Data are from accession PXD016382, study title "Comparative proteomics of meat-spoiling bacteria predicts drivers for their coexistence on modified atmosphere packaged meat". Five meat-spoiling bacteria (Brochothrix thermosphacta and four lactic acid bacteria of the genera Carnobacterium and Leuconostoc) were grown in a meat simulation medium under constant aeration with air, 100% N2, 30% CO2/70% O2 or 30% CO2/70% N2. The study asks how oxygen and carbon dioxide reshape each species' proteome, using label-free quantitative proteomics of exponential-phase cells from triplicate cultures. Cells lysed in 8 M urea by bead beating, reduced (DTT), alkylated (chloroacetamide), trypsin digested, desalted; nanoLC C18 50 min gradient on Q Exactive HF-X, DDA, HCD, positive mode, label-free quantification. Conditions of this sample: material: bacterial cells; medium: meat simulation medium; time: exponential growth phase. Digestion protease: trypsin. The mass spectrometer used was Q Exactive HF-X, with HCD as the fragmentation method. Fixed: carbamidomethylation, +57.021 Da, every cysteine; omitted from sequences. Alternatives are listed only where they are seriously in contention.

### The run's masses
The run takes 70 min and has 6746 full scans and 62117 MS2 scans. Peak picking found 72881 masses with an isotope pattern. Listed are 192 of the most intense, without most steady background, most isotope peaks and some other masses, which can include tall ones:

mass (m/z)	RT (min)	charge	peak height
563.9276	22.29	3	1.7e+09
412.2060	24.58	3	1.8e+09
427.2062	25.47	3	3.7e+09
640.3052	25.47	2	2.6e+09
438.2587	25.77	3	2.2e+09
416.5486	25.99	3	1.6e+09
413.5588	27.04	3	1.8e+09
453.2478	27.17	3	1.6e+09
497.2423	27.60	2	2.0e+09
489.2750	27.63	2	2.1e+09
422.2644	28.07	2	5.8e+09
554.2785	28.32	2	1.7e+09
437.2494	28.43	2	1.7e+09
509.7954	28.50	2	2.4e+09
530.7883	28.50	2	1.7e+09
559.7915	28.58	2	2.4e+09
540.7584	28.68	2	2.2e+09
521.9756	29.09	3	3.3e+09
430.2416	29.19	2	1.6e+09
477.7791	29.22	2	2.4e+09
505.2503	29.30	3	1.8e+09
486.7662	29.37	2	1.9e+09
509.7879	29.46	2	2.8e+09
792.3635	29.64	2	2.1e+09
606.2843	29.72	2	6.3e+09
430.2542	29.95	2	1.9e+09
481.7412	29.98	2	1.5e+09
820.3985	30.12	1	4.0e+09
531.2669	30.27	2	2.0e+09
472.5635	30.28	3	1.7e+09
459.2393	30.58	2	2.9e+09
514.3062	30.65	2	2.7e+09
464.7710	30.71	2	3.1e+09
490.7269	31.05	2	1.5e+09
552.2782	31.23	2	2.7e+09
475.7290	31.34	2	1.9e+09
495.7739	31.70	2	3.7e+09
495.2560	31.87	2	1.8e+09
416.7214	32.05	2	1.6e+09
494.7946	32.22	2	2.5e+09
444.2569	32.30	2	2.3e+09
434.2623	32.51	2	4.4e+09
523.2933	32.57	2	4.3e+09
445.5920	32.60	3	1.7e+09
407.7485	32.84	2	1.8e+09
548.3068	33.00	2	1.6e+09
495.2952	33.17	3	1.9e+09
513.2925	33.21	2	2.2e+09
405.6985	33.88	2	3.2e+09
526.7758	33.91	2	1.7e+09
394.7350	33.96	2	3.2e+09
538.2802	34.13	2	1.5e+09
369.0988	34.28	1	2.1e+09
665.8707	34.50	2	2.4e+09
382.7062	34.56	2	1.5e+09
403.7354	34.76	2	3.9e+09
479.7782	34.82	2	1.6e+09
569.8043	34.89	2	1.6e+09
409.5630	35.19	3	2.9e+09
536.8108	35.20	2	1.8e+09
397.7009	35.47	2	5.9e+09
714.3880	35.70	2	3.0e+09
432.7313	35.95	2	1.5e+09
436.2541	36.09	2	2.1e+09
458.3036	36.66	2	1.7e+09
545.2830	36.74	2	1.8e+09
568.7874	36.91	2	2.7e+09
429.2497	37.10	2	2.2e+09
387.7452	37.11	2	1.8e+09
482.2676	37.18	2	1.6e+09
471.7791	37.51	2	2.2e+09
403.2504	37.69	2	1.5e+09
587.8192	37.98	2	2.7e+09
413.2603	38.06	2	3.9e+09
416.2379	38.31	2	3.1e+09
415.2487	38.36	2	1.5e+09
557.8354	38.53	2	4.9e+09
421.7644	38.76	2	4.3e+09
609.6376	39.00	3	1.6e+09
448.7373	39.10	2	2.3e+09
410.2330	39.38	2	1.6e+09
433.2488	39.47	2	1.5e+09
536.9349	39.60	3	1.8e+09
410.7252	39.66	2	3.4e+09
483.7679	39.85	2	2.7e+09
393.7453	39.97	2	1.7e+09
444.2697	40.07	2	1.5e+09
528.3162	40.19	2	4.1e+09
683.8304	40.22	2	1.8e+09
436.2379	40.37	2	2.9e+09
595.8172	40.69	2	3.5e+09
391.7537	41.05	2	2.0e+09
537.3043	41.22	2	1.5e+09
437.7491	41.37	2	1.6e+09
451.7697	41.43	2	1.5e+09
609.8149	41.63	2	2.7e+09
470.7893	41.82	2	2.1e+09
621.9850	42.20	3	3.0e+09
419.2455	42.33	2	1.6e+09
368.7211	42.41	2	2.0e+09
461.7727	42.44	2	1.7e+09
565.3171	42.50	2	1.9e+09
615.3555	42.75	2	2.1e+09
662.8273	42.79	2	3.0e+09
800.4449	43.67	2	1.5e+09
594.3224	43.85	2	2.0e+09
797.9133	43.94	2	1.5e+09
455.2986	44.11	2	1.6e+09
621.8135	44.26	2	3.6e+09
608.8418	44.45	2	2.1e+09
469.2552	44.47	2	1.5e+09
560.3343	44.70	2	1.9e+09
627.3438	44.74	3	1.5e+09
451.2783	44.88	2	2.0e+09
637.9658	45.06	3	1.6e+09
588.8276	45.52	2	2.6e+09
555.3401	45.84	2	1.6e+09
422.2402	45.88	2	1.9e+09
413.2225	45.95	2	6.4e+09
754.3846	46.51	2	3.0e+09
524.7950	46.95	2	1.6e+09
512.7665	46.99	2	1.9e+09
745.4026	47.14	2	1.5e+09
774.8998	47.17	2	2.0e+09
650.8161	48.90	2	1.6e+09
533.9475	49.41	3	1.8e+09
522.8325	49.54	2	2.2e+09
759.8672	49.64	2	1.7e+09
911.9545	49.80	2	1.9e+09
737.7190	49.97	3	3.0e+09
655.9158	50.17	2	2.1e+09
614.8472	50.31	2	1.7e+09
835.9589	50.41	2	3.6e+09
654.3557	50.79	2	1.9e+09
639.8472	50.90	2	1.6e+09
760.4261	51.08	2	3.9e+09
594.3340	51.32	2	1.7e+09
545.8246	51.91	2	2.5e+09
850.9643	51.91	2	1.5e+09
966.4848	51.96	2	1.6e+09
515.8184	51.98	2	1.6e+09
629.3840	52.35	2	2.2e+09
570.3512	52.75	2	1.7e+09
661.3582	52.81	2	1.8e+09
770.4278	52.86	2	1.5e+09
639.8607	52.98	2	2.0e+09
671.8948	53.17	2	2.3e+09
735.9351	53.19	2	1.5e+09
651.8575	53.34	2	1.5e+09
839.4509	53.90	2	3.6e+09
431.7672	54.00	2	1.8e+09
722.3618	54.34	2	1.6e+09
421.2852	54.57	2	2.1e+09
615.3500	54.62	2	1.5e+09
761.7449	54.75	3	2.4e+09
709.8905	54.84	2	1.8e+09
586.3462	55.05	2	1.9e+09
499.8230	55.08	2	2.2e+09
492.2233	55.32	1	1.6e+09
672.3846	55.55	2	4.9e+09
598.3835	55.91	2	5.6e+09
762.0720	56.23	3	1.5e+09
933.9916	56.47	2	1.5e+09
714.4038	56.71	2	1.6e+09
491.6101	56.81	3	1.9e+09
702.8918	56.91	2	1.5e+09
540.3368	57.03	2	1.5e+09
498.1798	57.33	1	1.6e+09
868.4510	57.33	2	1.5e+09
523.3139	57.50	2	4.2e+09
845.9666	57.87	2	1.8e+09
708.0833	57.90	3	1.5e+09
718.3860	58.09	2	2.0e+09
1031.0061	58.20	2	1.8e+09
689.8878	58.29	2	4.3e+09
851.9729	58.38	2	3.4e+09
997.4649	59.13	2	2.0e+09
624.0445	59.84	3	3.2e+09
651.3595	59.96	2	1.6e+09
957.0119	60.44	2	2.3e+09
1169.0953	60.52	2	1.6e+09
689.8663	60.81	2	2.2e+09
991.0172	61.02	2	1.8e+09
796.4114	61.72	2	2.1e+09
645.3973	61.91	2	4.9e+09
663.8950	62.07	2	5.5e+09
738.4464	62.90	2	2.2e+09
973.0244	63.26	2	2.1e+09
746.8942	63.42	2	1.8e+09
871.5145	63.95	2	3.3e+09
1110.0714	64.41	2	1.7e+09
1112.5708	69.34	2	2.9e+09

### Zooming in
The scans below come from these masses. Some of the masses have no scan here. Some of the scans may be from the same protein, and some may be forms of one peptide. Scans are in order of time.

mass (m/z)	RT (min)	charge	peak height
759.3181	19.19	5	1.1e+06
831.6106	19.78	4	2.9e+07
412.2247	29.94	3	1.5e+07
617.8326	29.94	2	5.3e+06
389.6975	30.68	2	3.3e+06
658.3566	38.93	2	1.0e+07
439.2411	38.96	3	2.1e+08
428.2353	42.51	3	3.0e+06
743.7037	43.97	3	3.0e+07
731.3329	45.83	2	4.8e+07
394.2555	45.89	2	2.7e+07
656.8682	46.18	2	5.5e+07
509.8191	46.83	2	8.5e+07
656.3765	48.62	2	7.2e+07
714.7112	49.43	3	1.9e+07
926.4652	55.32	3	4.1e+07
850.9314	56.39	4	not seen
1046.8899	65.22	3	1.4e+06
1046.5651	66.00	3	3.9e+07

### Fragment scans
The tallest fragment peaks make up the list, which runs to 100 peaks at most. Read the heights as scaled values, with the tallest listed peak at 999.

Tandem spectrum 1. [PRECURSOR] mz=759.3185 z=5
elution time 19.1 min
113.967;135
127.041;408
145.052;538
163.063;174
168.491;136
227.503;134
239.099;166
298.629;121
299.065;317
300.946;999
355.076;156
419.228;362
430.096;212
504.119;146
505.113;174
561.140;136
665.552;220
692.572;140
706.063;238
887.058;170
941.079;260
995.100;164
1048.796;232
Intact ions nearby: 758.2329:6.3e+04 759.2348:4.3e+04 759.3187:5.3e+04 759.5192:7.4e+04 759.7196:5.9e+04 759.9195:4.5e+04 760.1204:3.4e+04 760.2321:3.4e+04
Suggested sequence: unidentified

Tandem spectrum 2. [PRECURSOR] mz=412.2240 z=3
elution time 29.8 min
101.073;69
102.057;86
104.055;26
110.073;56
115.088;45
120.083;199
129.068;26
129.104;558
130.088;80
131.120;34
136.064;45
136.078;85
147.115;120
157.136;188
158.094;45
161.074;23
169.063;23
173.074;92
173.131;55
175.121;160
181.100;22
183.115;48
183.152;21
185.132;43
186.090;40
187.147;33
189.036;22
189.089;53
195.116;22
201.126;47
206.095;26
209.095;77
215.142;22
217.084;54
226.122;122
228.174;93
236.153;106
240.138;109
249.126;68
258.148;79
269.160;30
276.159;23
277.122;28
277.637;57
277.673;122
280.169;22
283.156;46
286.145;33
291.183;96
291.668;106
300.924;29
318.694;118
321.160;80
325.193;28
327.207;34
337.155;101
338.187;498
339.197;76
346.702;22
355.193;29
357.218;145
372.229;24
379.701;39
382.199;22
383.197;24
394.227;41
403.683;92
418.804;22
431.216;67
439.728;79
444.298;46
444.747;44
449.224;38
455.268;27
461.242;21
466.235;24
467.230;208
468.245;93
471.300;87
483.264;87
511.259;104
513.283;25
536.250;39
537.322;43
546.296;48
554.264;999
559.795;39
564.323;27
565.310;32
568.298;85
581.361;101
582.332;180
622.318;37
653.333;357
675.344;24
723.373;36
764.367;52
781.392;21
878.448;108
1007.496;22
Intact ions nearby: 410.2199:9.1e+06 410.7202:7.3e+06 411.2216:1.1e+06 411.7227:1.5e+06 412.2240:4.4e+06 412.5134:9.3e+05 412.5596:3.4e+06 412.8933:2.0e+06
Suggested sequence: VKEPQVSEYR
Reliability: 0.99
Peaks accounted for: y1+ 175.121 | y2+ 338.187 | y3+ 467.230 | y4+ 554.264 | y4++ 277.637 | y5+ 653.333 | y6+ 781.392 | y7+ 878.448 | y7++ 439.728 | y8+ 1007.496 | y9++ 568.298 | b2+ 228.174 | b3+ 357.218 | b5+ 582.332 | b5++ 291.668 | y1-NH3+ 158.094 | y2-NH3+ 321.160 | y3-H2O+ 449.224 | y4-H2O+ 536.250 | y6-NH3+ 764.367 | y6-H2O++ 382.199 | y7-NH3++ 431.216 | b5-H2O+ 564.323 | b5-NH3+ 565.310 | b5-NH3++ 283.156 | SE-CO internal 189.089 | SE internal 217.084 | PQ internal 226.122 | KE-H2O internal 240.138 | KE internal 258.148 | PQV internal 325.193 | KEPQ internal 483.264 | imm Q 101.073 | imm E 102.057 | imm Y 136.078

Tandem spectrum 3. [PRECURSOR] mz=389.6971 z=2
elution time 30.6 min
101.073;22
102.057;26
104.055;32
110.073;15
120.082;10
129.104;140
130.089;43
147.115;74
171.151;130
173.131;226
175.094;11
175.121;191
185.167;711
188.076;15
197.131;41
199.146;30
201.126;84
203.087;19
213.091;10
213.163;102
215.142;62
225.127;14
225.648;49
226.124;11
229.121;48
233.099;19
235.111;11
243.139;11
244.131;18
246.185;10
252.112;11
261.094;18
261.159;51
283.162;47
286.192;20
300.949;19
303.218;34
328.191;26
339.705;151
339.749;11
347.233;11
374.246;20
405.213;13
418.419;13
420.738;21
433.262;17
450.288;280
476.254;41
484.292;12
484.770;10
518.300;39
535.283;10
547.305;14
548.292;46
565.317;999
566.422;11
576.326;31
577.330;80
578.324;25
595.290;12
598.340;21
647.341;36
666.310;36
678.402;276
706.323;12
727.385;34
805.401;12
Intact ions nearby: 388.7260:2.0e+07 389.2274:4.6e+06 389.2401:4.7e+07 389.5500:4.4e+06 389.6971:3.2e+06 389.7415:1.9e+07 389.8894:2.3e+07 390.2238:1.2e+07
Suggested sequence: MENGTVK
Reliability: 0.90
Peaks accounted for: y1+ 147.115 | y2+ 246.185 | y3+ 347.233 | y5+ 518.300 | y6+ 647.341 | b2+ 261.094 | y1-H2O+ 129.104 | y1-NH3+ 130.089 | a2+ 233.099 | imm E 102.057 | imm M 104.055

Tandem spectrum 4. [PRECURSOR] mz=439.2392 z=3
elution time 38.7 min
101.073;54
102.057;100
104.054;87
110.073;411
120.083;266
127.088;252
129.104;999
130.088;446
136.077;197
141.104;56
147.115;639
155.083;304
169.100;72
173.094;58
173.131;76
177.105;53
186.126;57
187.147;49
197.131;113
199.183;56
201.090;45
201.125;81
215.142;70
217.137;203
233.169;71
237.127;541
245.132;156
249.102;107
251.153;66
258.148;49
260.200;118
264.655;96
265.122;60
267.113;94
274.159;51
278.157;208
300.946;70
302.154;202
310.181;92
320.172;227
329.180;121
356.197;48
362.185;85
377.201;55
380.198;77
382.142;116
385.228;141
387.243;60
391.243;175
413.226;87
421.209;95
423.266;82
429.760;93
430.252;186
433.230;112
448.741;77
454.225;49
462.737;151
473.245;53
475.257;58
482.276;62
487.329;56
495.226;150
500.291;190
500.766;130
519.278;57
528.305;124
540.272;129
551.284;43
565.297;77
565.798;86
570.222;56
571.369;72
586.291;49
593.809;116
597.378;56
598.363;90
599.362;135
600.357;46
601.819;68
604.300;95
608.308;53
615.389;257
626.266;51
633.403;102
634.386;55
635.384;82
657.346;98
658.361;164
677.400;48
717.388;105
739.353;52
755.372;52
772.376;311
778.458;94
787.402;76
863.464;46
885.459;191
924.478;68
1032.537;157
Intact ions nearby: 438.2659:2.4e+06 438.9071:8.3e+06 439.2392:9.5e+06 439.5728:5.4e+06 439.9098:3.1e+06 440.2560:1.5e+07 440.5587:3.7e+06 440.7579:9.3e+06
Suggested sequence: ITTHDDPIYLK
Reliability: 0.95
Peaks accounted for: y1+ 147.115 | y2+ 260.200 | y3+ 423.266 | y5+ 633.403 | y7+ 863.464 | y8++ 500.766 | y9++ 551.284 | y10++ 601.819 | b2+ 215.142 | y1-H2O+ 129.104 | y1-NH3+ 130.088 | b2-H2O+ 197.131 | a2+ 187.147 | imm H 110.073 | imm Y 136.077
Another precursor seems to contribute: KGPFIDEHLMK, charge 3, m/z 438.91; its peaks: b2+ 186.126 | y2+ 278.157 | y3+ 391.243 | b4+ 430.252 | y4+ 528.305 | y5+ 657.346 | b6+ 658.361 | y6+ 772.376 | y7+ 885.459 | y8+ 1032.537

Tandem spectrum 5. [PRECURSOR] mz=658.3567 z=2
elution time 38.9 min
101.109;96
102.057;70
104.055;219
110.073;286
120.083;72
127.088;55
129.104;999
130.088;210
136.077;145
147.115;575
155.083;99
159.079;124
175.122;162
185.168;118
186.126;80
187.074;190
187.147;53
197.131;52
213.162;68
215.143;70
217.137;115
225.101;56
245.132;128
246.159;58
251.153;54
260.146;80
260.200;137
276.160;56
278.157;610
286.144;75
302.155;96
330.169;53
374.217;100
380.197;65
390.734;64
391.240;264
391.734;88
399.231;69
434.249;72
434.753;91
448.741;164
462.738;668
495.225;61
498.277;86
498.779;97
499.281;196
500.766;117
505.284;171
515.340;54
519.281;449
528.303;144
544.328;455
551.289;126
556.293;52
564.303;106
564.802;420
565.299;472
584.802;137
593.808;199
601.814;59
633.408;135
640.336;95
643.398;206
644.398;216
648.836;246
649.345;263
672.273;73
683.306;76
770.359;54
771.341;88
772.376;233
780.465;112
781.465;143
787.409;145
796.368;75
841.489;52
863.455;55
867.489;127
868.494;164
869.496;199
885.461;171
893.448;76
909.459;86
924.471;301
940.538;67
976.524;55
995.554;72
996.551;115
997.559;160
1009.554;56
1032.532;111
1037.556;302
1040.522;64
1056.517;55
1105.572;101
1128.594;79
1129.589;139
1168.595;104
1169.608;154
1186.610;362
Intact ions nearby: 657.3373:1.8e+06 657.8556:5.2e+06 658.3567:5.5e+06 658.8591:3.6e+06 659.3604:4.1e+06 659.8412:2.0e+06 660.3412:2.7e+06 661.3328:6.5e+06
The same neutral mass as scan 4, at another charge and at about the same time. Shared peaks include that scan's b2+, y1+, y2+, y5+, y7+, y8++, y9++ and y10++.
Suggested sequence: ITTHDDPIYLK
Reliability: 0.98
Peaks accounted for: y1+ 147.115 | y2+ 260.200 | y5+ 633.408 | y7+ 863.455 | y8++ 500.766 | y9++ 551.289 | y10++ 601.814 | b2+ 215.143 | b6+ 683.306 | b8+ 893.448 | b9+ 1056.517 | b10+ 1169.608 | y1-H2O+ 129.104 | y1-NH3+ 130.088 | b2-H2O+ 197.131 | a2+ 187.147 | precursor-H2O++ 649.345 | imm K 101.109 | imm H 110.073 | imm Y 136.077
Another precursor seems to contribute: KGPFIDEHLMK, charge 2, m/z 657.86; its peaks: b2+ 186.126 | y2+ 278.157 | y3+ 391.240 | y4+ 528.303 | y6+ 772.376 | b7+ 787.409 | y7+ 885.461 | b8+ 924.471 | y8+ 1032.532 | b9+ 1037.556 | y9+ 1129.589 | b10+ 1168.595 | y10+ 1186.610

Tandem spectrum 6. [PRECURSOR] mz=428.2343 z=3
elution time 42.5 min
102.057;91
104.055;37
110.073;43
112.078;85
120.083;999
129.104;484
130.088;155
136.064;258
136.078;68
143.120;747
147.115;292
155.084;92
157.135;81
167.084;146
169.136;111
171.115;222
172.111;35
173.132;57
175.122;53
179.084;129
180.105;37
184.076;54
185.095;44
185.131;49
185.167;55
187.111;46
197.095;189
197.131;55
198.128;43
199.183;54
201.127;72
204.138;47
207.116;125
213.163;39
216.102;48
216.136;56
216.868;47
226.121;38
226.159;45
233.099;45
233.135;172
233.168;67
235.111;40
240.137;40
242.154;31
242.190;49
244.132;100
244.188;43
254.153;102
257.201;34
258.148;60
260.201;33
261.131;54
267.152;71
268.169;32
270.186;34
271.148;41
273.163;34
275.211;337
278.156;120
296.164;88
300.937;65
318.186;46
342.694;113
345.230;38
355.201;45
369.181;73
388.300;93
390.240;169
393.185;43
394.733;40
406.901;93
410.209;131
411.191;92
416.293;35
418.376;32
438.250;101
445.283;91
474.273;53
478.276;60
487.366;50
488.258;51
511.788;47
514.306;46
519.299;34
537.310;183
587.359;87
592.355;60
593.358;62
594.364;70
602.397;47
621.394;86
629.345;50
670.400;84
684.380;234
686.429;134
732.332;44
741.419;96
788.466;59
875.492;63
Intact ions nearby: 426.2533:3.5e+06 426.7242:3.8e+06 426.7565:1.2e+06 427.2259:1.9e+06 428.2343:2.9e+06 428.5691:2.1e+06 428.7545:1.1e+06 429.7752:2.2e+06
Suggested sequence: M(ox)LFSGEDVLKK
Reliability: 0.99
Peaks accounted for: y1+ 147.115 | y2+ 275.211 | y3+ 388.300 | y4+ 487.366 | y4++ 244.188 | y5+ 602.397 | y7+ 788.466 | y7++ 394.733 | y8+ 875.492 | y8++ 438.250 | y9++ 511.788 | b2+ 261.131 | y1-H2O+ 129.104 | y1-NH3+ 130.088 | y2-H2O+ 257.201 | b2-CH4SO+ 197.131 | b5-CH4SO+ 488.258 | b7-CH4SO+ 732.332 | a2+ 233.135 | precursor-CH4SO+++ 406.901 | imm E 102.057 | imm M 104.055 | imm F 120.083

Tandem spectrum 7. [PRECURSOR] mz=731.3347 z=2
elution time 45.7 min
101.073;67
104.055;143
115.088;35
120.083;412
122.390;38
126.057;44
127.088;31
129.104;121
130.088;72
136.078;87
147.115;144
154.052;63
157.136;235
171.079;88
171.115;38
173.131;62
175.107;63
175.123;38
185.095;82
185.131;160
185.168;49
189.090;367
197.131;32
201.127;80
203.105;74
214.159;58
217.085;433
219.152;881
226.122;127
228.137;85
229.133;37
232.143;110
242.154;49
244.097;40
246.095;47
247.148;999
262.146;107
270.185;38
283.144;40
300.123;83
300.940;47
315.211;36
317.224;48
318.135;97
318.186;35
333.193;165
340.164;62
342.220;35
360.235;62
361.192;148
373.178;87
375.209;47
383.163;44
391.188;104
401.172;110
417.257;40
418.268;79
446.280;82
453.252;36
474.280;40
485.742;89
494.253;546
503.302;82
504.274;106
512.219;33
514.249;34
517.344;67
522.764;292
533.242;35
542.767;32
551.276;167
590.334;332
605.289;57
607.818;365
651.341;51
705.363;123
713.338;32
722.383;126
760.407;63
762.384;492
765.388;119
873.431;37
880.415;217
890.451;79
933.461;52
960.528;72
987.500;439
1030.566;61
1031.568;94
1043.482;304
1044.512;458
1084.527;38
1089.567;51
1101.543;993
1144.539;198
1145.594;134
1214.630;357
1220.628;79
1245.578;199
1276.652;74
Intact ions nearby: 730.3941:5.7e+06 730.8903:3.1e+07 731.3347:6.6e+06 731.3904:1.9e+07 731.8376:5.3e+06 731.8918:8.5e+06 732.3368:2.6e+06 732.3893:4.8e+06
Suggested sequence: SETTYDNFLEDK
Reliability: 0.99
Peaks accounted for: y1+ 147.115 | y2+ 262.146 | y3+ 391.188 | y4+ 504.274 | y5+ 651.341 | y6+ 765.388 | y7+ 880.415 | y8+ 1043.482 | y9+ 1144.539 | y10+ 1245.578 | b2+ 217.085 | b3+ 318.135 | y1-H2O+ 129.104 | y1-NH3+ 130.088 | y3-H2O+ 373.178 | b3-H2O+ 300.123 | b4-H2O+ 401.172 | a2+ 189.090 | NFL internal 375.209 | imm F 120.083 | imm Y 136.078
Another precursor seems to contribute: FVIGGPQGDSGLTGR, charge 2, m/z 730.89; its peaks: y1+ 175.123 | y2+ 232.143 | b2+ 247.148 | y3+ 333.193 | b3+ 360.235 | b4+ 417.257 | y4+ 446.280 | b5+ 474.280 | y5+ 503.302 | y6+ 590.334 | y7+ 705.363 | y8+ 762.384 | y10+ 987.500 | y12+ 1101.543 | y13+ 1214.630

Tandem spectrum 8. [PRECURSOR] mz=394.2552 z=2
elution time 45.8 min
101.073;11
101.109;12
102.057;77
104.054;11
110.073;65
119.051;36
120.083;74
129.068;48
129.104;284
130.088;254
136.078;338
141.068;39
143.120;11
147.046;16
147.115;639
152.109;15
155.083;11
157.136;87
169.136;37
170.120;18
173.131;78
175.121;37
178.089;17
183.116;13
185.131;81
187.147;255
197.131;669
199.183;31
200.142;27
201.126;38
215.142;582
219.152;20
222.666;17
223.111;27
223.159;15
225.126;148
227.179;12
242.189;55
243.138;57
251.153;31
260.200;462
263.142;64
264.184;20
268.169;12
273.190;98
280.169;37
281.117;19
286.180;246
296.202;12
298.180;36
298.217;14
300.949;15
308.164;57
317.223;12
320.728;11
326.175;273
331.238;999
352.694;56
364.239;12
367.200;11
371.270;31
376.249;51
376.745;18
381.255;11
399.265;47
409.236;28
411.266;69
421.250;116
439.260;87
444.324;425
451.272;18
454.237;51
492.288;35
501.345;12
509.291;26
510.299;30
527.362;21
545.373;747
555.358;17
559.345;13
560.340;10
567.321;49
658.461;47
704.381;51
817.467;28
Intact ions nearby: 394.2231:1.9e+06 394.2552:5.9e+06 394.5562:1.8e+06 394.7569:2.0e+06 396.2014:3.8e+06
Suggested sequence: ELTLALK
Reliability: 0.99
Peaks accounted for: y1+ 147.115 | y2+ 260.200 | y3+ 331.238 | y4+ 444.324 | y4++ 222.666 | y5+ 545.373 | y5++ 273.190 | y6+ 658.461 | b2+ 243.138 | y1-H2O+ 129.104 | y1-NH3+ 130.088 | y2-H2O+ 242.189 | y5-H2O+ 527.362 | y5-H2O++ 264.184 | y6-H2O++ 320.728 | b2-H2O+ 225.126 | b3-H2O+ 326.175 | b4-H2O+ 439.260 | b5-H2O+ 510.299 | a1+ 102.057 | a2+ 215.142 | LA-CO internal 157.136 | LA internal 185.131 | TLA-H2O internal 268.169 | TLA internal 286.180 | LAL internal 298.217 | LTLA internal 399.265 | imm K 101.109

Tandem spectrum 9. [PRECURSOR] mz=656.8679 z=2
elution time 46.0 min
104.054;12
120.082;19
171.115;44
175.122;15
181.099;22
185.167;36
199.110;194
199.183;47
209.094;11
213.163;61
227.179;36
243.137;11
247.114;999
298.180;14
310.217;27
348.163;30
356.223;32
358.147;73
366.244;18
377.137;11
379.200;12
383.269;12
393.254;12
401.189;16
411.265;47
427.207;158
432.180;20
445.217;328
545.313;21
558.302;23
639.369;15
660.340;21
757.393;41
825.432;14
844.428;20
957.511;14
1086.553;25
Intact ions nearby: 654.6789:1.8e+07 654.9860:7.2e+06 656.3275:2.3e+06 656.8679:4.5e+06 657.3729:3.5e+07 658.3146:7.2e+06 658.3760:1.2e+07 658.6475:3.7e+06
Suggested sequence: IIEISPN(deam)GVVDR
Reliability: 0.90
Peaks accounted for: y1+ 175.122 | y5+ 545.313 | y6+ 660.340 | y7+ 757.393 | y7++ 379.200 | y8+ 844.428 | y9+ 957.511 | y10+ 1086.553 | b2+ 227.179 | b3+ 356.223 | a2+ 199.183

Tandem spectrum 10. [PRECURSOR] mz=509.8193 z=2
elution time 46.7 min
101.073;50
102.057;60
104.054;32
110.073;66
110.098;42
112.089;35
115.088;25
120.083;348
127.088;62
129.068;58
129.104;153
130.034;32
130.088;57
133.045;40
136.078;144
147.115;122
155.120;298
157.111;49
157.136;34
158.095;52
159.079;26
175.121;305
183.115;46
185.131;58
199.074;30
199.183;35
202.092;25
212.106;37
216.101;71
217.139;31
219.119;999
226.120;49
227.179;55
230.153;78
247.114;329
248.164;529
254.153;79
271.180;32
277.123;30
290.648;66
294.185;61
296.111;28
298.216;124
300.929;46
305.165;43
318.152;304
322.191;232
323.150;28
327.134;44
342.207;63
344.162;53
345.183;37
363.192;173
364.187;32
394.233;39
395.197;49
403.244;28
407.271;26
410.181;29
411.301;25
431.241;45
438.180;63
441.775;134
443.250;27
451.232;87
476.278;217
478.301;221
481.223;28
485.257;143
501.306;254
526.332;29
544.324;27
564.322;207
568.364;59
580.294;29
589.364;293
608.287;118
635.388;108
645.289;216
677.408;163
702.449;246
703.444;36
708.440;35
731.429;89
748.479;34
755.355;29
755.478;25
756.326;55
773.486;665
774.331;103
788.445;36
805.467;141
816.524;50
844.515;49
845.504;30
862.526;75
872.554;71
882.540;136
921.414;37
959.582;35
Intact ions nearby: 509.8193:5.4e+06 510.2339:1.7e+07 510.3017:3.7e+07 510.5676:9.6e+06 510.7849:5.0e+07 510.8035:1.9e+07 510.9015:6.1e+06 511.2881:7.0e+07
Suggested sequence: RNLLAYLR
Reliability: 0.90
Peaks accounted for: y1+ 175.121 | y6+ 748.479 | y7+ 862.526 | b5+ 568.364 | b6+ 731.429 | b7+ 844.515 | y1-H2O+ 157.111 | y1-NH3+ 158.095 | y2-NH3+ 271.180 | y7-NH3+ 845.504 | a7+ 816.524 | precursor-NH3++ 501.306 | imm R-NH3 112.089 | imm Y 136.078
Another precursor seems to contribute: M(ox)VAILLDTK, charge 2, m/z 510.30; its peaks: y1+ 147.115 | b2+ 247.114 | y2+ 248.164 | b3+ 318.152 | y3+ 363.192 | b4+ 431.241 | y4+ 476.278 | b5+ 544.324 | y5+ 589.364 | y6+ 702.449 | y7+ 773.486 | y8+ 872.554

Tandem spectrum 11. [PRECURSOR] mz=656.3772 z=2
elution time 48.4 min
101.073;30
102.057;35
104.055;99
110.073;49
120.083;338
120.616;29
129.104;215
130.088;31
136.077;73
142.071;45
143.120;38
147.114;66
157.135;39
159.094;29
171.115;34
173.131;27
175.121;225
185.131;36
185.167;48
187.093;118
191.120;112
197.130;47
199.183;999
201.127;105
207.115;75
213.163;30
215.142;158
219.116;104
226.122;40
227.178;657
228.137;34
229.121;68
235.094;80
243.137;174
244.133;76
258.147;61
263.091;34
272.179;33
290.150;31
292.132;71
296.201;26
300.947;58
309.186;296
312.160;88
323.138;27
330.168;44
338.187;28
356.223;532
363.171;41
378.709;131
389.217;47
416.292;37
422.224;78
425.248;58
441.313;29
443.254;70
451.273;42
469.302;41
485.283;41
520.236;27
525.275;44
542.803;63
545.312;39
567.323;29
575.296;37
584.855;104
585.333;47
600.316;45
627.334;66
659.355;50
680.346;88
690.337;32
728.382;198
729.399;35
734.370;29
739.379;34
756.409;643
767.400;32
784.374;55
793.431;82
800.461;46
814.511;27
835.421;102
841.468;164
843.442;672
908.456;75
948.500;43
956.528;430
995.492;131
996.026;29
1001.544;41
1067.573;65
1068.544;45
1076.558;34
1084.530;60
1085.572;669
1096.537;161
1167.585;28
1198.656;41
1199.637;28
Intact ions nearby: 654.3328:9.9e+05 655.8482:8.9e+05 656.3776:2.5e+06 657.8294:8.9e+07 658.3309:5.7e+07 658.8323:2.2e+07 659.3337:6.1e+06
Compared with scan 9, the neutral mass is about 0.98 Da lighter. Recurring here: that scan's b2+, b3+, y1+ and y5+. Moved by the same mass, divided by the ion's charge: scan 9's y6+ to 659.355, y7+ to 756.409, y7++ to 378.709, y8+ to 843.442, y9+ to 956.528.
Suggested sequence: IIEISPNGVVDR
Reliability: 0.99
Peaks accounted for: y1+ 175.121 | y2+ 290.150 | y3+ 389.217 | y5+ 545.312 | y6+ 659.355 | y7+ 756.409 | y7++ 378.709 | y8+ 843.442 | y8++ 422.224 | y9+ 956.528 | y10+ 1085.572 | y11+ 1198.656 | b2+ 227.178 | b3+ 356.223 | y7-NH3+ 739.379 | y10-NH3+ 1068.544 | a2+ 199.183 | IS-CO internal 173.131 | IS internal 201.127 | IE-CO internal 215.142 | IE internal 243.137 | EIS-H2O internal 312.160 | EIS internal 330.168 | IEIS internal 443.254 | imm E 102.057
Another precursor seems to contribute: IDDKLTTGFFR, charge 2, m/z 656.86; its peaks: b2+ 229.121 | b5+ 585.333 | y5+ 627.334 | y6+ 728.382 | y7+ 841.468

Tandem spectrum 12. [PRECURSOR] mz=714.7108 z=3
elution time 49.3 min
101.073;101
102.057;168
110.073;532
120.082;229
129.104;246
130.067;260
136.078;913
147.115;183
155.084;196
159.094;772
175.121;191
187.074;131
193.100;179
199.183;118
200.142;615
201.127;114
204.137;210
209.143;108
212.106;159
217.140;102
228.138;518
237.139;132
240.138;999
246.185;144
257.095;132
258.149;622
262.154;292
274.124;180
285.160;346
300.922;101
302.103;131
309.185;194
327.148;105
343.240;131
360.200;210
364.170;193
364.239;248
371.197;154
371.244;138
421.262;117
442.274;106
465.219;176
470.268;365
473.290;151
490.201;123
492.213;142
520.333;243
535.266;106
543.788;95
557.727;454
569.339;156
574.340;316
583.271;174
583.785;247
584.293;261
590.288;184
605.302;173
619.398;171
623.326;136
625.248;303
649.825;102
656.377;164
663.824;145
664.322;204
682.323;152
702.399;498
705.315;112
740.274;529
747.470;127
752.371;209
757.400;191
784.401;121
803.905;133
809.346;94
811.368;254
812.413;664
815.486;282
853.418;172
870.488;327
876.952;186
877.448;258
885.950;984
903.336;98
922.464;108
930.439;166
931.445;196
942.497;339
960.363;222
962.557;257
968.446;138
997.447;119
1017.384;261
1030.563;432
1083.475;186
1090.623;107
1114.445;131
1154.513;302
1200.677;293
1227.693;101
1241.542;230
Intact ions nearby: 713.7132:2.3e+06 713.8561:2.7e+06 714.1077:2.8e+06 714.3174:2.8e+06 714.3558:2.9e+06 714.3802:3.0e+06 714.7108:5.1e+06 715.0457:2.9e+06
Suggested sequence: GSLLFGSHDHQFIQTIANR as its M+1 isotope
Reliability: 0.99
Peaks accounted for: y1+ 175.121 | y4+ 473.290 | y5+ 574.340 | y6+ 702.399 | y7+ 815.486 | y8+ 962.557 | y9+ 1090.623 | y14++ 812.413 | y15++ 885.950 | y16++ 942.497 | b3+ 258.149 | b11++ 590.288 | b12++ 663.824 | b14++ 784.401 | y14-NH3++ 803.905 | y15-H2O++ 876.952 | b3-H2O+ 240.138 | imm Q 101.073 | imm H 110.073 | imm F 120.082 | b12++ isotope 664.322 | y15-H2O++ isotope 877.448

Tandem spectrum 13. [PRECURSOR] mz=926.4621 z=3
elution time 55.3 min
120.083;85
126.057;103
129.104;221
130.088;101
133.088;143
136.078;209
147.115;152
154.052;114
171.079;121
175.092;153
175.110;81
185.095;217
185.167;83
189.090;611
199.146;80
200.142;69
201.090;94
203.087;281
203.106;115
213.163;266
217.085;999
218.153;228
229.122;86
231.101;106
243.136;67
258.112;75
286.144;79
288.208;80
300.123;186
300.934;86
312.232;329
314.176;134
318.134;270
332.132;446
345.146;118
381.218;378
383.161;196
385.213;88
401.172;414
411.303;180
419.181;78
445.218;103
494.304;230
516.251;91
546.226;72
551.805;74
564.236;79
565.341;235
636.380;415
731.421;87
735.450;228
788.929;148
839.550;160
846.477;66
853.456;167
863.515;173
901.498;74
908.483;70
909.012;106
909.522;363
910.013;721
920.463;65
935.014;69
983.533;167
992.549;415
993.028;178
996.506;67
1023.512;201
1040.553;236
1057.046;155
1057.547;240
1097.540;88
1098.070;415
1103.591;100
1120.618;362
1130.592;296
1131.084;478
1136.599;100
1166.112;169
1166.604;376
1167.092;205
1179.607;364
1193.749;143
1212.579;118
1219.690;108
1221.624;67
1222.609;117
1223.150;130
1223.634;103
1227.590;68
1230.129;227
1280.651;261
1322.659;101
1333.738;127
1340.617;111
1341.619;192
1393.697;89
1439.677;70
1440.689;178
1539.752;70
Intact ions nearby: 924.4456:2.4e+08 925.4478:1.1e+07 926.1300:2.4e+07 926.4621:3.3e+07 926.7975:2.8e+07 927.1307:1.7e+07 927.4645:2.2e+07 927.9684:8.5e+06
Suggested sequence: SETTYDNFLEDKNVQEQVAALYAK as its M+1 isotope
Reliability: 0.99
Peaks accounted for: y1+ 147.115 | y2+ 218.153 | y3+ 381.218 | y4+ 494.304 | y5+ 565.341 | y6+ 636.380 | y7+ 735.450 | y8+ 863.515 | y9+ 992.549 | y10+ 1120.618 | y11+ 1219.690 | y12+ 1333.738 | y13++ 731.421 | y14++ 788.929 | y15++ 853.456 | y17++ 983.533 | y18++ 1040.553 | y19++ 1098.070 | y20++ 1179.607 | y21++ 1230.129 | y22++ 1280.651 | b2+ 217.085 | b3+ 318.134 | b4+ 419.181 | y1-H2O+ 129.104 | y1-NH3+ 130.088 | y2-H2O+ 200.142 | y8-NH3+ 846.477 | y10-NH3+ 1103.591 | y10-H2O++ 551.805 | y21-NH3++ 1221.624 | b3-H2O+ 300.123 | b4-H2O+ 401.172 | b5-H2O+ 564.236 | a2+ 189.090 | precursor-NH3+++ 920.463 | TT-CO internal 175.110 | TT-H2O internal 185.095 | TT internal 203.106 | ET internal 231.101 | LE internal 243.136 | QE internal 258.112 | imm F 120.083 | imm Y 136.078

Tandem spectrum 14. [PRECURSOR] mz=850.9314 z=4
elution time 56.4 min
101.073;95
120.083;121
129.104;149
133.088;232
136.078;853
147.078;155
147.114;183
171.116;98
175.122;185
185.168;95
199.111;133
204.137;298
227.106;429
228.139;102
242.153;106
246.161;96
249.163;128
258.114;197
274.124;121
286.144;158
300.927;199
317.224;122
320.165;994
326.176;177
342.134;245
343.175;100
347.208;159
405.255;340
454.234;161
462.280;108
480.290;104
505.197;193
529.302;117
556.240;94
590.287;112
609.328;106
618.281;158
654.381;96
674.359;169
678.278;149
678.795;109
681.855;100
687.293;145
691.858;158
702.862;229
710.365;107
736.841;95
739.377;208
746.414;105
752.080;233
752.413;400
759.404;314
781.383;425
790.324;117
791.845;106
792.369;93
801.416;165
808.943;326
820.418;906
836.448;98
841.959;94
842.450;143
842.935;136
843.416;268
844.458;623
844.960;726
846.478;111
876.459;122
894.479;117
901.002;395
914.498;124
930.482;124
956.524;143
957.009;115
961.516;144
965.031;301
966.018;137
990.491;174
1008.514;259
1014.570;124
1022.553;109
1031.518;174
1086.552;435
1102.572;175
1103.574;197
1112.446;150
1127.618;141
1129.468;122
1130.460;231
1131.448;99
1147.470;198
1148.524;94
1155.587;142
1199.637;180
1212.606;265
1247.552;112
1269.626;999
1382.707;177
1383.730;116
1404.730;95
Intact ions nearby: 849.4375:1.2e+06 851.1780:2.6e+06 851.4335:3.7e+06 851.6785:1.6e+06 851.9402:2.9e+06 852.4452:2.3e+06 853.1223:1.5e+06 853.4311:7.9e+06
Suggested sequence: QYATHEGDTGSPEVQIAVLTAEINHLNEHAR
Reliability: 0.99
Peaks accounted for: y1+ 175.122 | y2+ 246.161 | y7+ 876.459 | y8+ 990.491 | y9+ 1103.574 | y12+ 1404.730 | y12++ 702.862 | y13++ 759.404 | y14++ 808.943 | y15++ 844.458 | y16++ 901.002 | y17++ 965.031 | y18++ 1014.570 | y20++ 1127.618 | y20+++ 752.080 | y22++ 1199.637 | b11+ 1147.470 | b13++ 687.293 | b14++ 736.841 | y9-NH3+ 1086.552 | y17-NH3++ 956.524 | b2-H2O+ 274.124 | b11-H2O+ 1129.468 | b11-NH3+ 1130.460 | b13-H2O++ 678.278 | b15-H2O++ 791.845 | a1+ 101.073 | PEV internal 326.176 | PEVQ internal 454.234 | imm Y 136.078 | y20+++ isotope 752.413 | y15++ isotope 844.960

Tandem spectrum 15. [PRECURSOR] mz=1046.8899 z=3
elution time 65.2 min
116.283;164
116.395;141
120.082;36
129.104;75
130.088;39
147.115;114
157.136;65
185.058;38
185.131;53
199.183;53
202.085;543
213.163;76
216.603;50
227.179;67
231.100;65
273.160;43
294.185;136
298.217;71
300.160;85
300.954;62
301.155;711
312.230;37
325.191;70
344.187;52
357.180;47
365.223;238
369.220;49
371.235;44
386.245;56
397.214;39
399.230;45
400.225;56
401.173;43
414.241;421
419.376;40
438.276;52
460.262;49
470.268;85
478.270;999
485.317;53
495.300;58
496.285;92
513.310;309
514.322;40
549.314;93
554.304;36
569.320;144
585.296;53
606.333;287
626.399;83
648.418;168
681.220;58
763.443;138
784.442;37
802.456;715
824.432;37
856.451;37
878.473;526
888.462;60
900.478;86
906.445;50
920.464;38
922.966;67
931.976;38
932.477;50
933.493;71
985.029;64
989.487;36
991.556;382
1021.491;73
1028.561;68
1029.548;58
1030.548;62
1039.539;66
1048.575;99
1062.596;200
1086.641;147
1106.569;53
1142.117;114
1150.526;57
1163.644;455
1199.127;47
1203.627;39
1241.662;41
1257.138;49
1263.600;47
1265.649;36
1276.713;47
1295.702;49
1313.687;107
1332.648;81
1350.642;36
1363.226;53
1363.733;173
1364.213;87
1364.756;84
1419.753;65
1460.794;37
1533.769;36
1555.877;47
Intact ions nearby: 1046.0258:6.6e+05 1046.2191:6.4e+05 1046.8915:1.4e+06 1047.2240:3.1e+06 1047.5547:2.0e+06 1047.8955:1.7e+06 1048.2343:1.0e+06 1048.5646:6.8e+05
Suggested sequence: SNVLVLDDPTNHLDLESITALN(deam)DGLIAFK
Reliability: 0.99
Peaks accounted for: y1+ 147.115 | y2+ 294.185 | y3+ 365.223 | y6+ 648.418 | y7+ 763.443 | y8+ 878.473 | y9+ 991.556 | y9++ 496.285 | y10+ 1062.596 | y11+ 1163.644 | y12+ 1276.713 | y21++ 1142.117 | y23++ 1257.138 | y24++ 1313.687 | y25++ 1363.226 | y26++ 1419.753 | b2+ 202.085 | b3+ 301.155 | b4+ 414.241 | b5+ 513.310 | b6+ 626.399 | b8+ 856.451 | b14+ 1533.769 | b16++ 888.462 | b17++ 931.976 | y1-H2O+ 129.104 | y1-NH3+ 130.088 | y27-NH3++ 1460.794 | b2-NH3+ 185.058 | b4-NH3+ 397.214 | b5-H2O+ 495.300 | b17-H2O++ 922.966 | b24-H2O++ 1265.649 | a3+ 273.160 | a4+ 386.245 | a5+ 485.317 | AL-CO internal 157.136 | AL internal 185.131 | LI-CO internal 199.183 | VL internal 213.163 | LI internal 227.179 | LIA internal 298.217 | ALN(deam) internal 300.160 | VLV internal 312.230 | DGLI internal 399.230 | LN(deam)DG internal 401.173 | imm F 120.082 | b17++ isotope 932.477

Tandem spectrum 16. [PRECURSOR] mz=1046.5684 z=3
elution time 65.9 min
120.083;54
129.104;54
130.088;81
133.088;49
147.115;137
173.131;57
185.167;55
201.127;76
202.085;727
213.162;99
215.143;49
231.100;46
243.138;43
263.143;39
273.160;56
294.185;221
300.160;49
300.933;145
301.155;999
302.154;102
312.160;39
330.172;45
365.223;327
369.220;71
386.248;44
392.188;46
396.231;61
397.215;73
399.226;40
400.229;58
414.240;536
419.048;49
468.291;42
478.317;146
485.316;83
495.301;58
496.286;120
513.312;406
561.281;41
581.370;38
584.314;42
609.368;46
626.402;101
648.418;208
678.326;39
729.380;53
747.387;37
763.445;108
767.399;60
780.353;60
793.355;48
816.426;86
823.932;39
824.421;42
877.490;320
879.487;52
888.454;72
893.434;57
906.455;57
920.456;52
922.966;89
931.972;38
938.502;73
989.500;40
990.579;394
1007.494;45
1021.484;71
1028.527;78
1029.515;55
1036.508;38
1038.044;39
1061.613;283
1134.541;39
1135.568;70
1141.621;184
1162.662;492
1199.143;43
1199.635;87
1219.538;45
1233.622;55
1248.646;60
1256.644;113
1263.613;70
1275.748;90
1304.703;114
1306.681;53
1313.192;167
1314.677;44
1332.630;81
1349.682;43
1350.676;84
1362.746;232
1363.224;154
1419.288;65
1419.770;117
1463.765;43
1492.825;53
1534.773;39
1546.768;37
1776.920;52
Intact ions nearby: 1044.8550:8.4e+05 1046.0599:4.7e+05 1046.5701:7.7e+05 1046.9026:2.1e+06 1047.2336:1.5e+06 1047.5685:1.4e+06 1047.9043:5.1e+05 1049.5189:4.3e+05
Relative to scan 15, this peptide measures about 0.96 Da lighter. Recurring here: scan 15's b6+, b16++, b17++, y1+, y2+, y3+, y6+ and y7+. Moved by the same mass: that scan's y8+ to 877.490, y9+ to 990.579, y10+ to 1061.613, y11+ to 1162.662, y12+ to 1275.748.
Suggested sequence: SNVLVLDDPTNHLDLESITALNDGLIAFK
Reliability: 0.99
Peaks accounted for: y1+ 147.115 | y2+ 294.185 | y3+ 365.223 | y6+ 648.418 | y7+ 763.445 | y8+ 877.490 | y9+ 990.579 | y10+ 1061.613 | y11+ 1162.662 | y12+ 1275.748 | y21++ 1141.621 | y22++ 1199.143 | y23++ 1256.644 | y24++ 1313.192 | b2+ 202.085 | b3+ 301.155 | b4+ 414.240 | b5+ 513.312 | b6+ 626.402 | b15++ 823.932 | b16++ 888.454 | b17++ 931.972 | y1-H2O+ 129.104 | y1-NH3+ 130.088 | b4-H2O+ 396.231 | b4-NH3+ 397.215 | b5-H2O+ 495.301 | b5-NH3+ 496.286 | b6-NH3+ 609.368 | b17-H2O++ 922.966 | a3+ 273.160 | a4+ 386.248 | a5+ 485.316 | SI-CO internal 173.131 | VL-CO internal 185.167 | SI internal 201.127 | VL internal 213.162 | IT internal 215.143 | LE internal 243.138 | LES-H2O internal 312.160 | LES internal 330.172 | DGLI internal 399.226 | PTNHLD internal 678.326 | imm F 120.083 | y22++ isotope 1199.635

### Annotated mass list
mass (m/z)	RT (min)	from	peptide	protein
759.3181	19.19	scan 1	unassigned	-
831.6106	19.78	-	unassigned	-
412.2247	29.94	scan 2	VKEPQVSEYR	ald
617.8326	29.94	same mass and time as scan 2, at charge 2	VKEPQVSEYR	ald
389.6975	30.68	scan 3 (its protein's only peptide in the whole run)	MENGTVK	Cold shock domain-containing protein (A0AAW9K3Z0) (rests on one peptide)
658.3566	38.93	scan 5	ITTHDDPIYLK	ald
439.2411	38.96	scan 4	ITTHDDPIYLK	ald
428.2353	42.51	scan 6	M(ox)LFSGEDVLKK	ABC-F family ATPase (A0A2R7ZUQ6)
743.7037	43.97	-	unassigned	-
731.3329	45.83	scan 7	SETTYDNFLEDK	ABC-F family ATPase (A0A2R7ZUQ6)
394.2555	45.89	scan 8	ELTLALK	ald
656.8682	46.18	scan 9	IIEISPN(deam)GVVDR	ABC-F family ATPase (A0A2R7ZUQ6)
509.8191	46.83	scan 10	RNLLAYLR	rpsO
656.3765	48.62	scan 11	IIEISPNGVVDR	ABC-F family ATPase (A0A2R7ZUQ6)
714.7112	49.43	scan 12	GSLLFGSHDHQFIQTIANR as its M+1 isotope	ABC-F family ATPase (A0A2R7ZUQ6)
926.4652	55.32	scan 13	SETTYDNFLEDKNVQEQVAALYAK as its M+1 isotope	ABC-F family ATPase (A0A2R7ZUQ6)
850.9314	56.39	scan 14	QYATHEGDTGSPEVQIAVLTAEINHLNEHAR	rpsO
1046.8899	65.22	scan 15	SNVLVLDDPTNHLDLESITALN(deam)DGLIAFK	ABC-F family ATPase (A0A2R7ZUQ6)
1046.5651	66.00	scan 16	SNVLVLDDPTNHLDLESITALNDGLIAFK	ABC-F family ATPase (A0A2R7ZUQ6)

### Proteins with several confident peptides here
- Scans 2, 4, 5 and 8: 3 peptides of Alanine dehydrogenase (ald, A0A7Z8D3I3). These scans cover residues 73-82, 101-107 and 280-290 of its 371 residues.
- Scans 6, 7, 9, 11, 12, 13, 15 and 16: 6 peptides of ABC-F family ATPase (CKN69_04110, A0A2R7ZUQ6). These scans cover residues 427-437 and 459-542 of its 542 residues.
- Scans 10 and 14: 2 peptides of Small ribosomal subunit protein uS15 (rpsO, A0A2R8A0S9). These scans cover residues 14-44 and 64-71 of its 89 residues.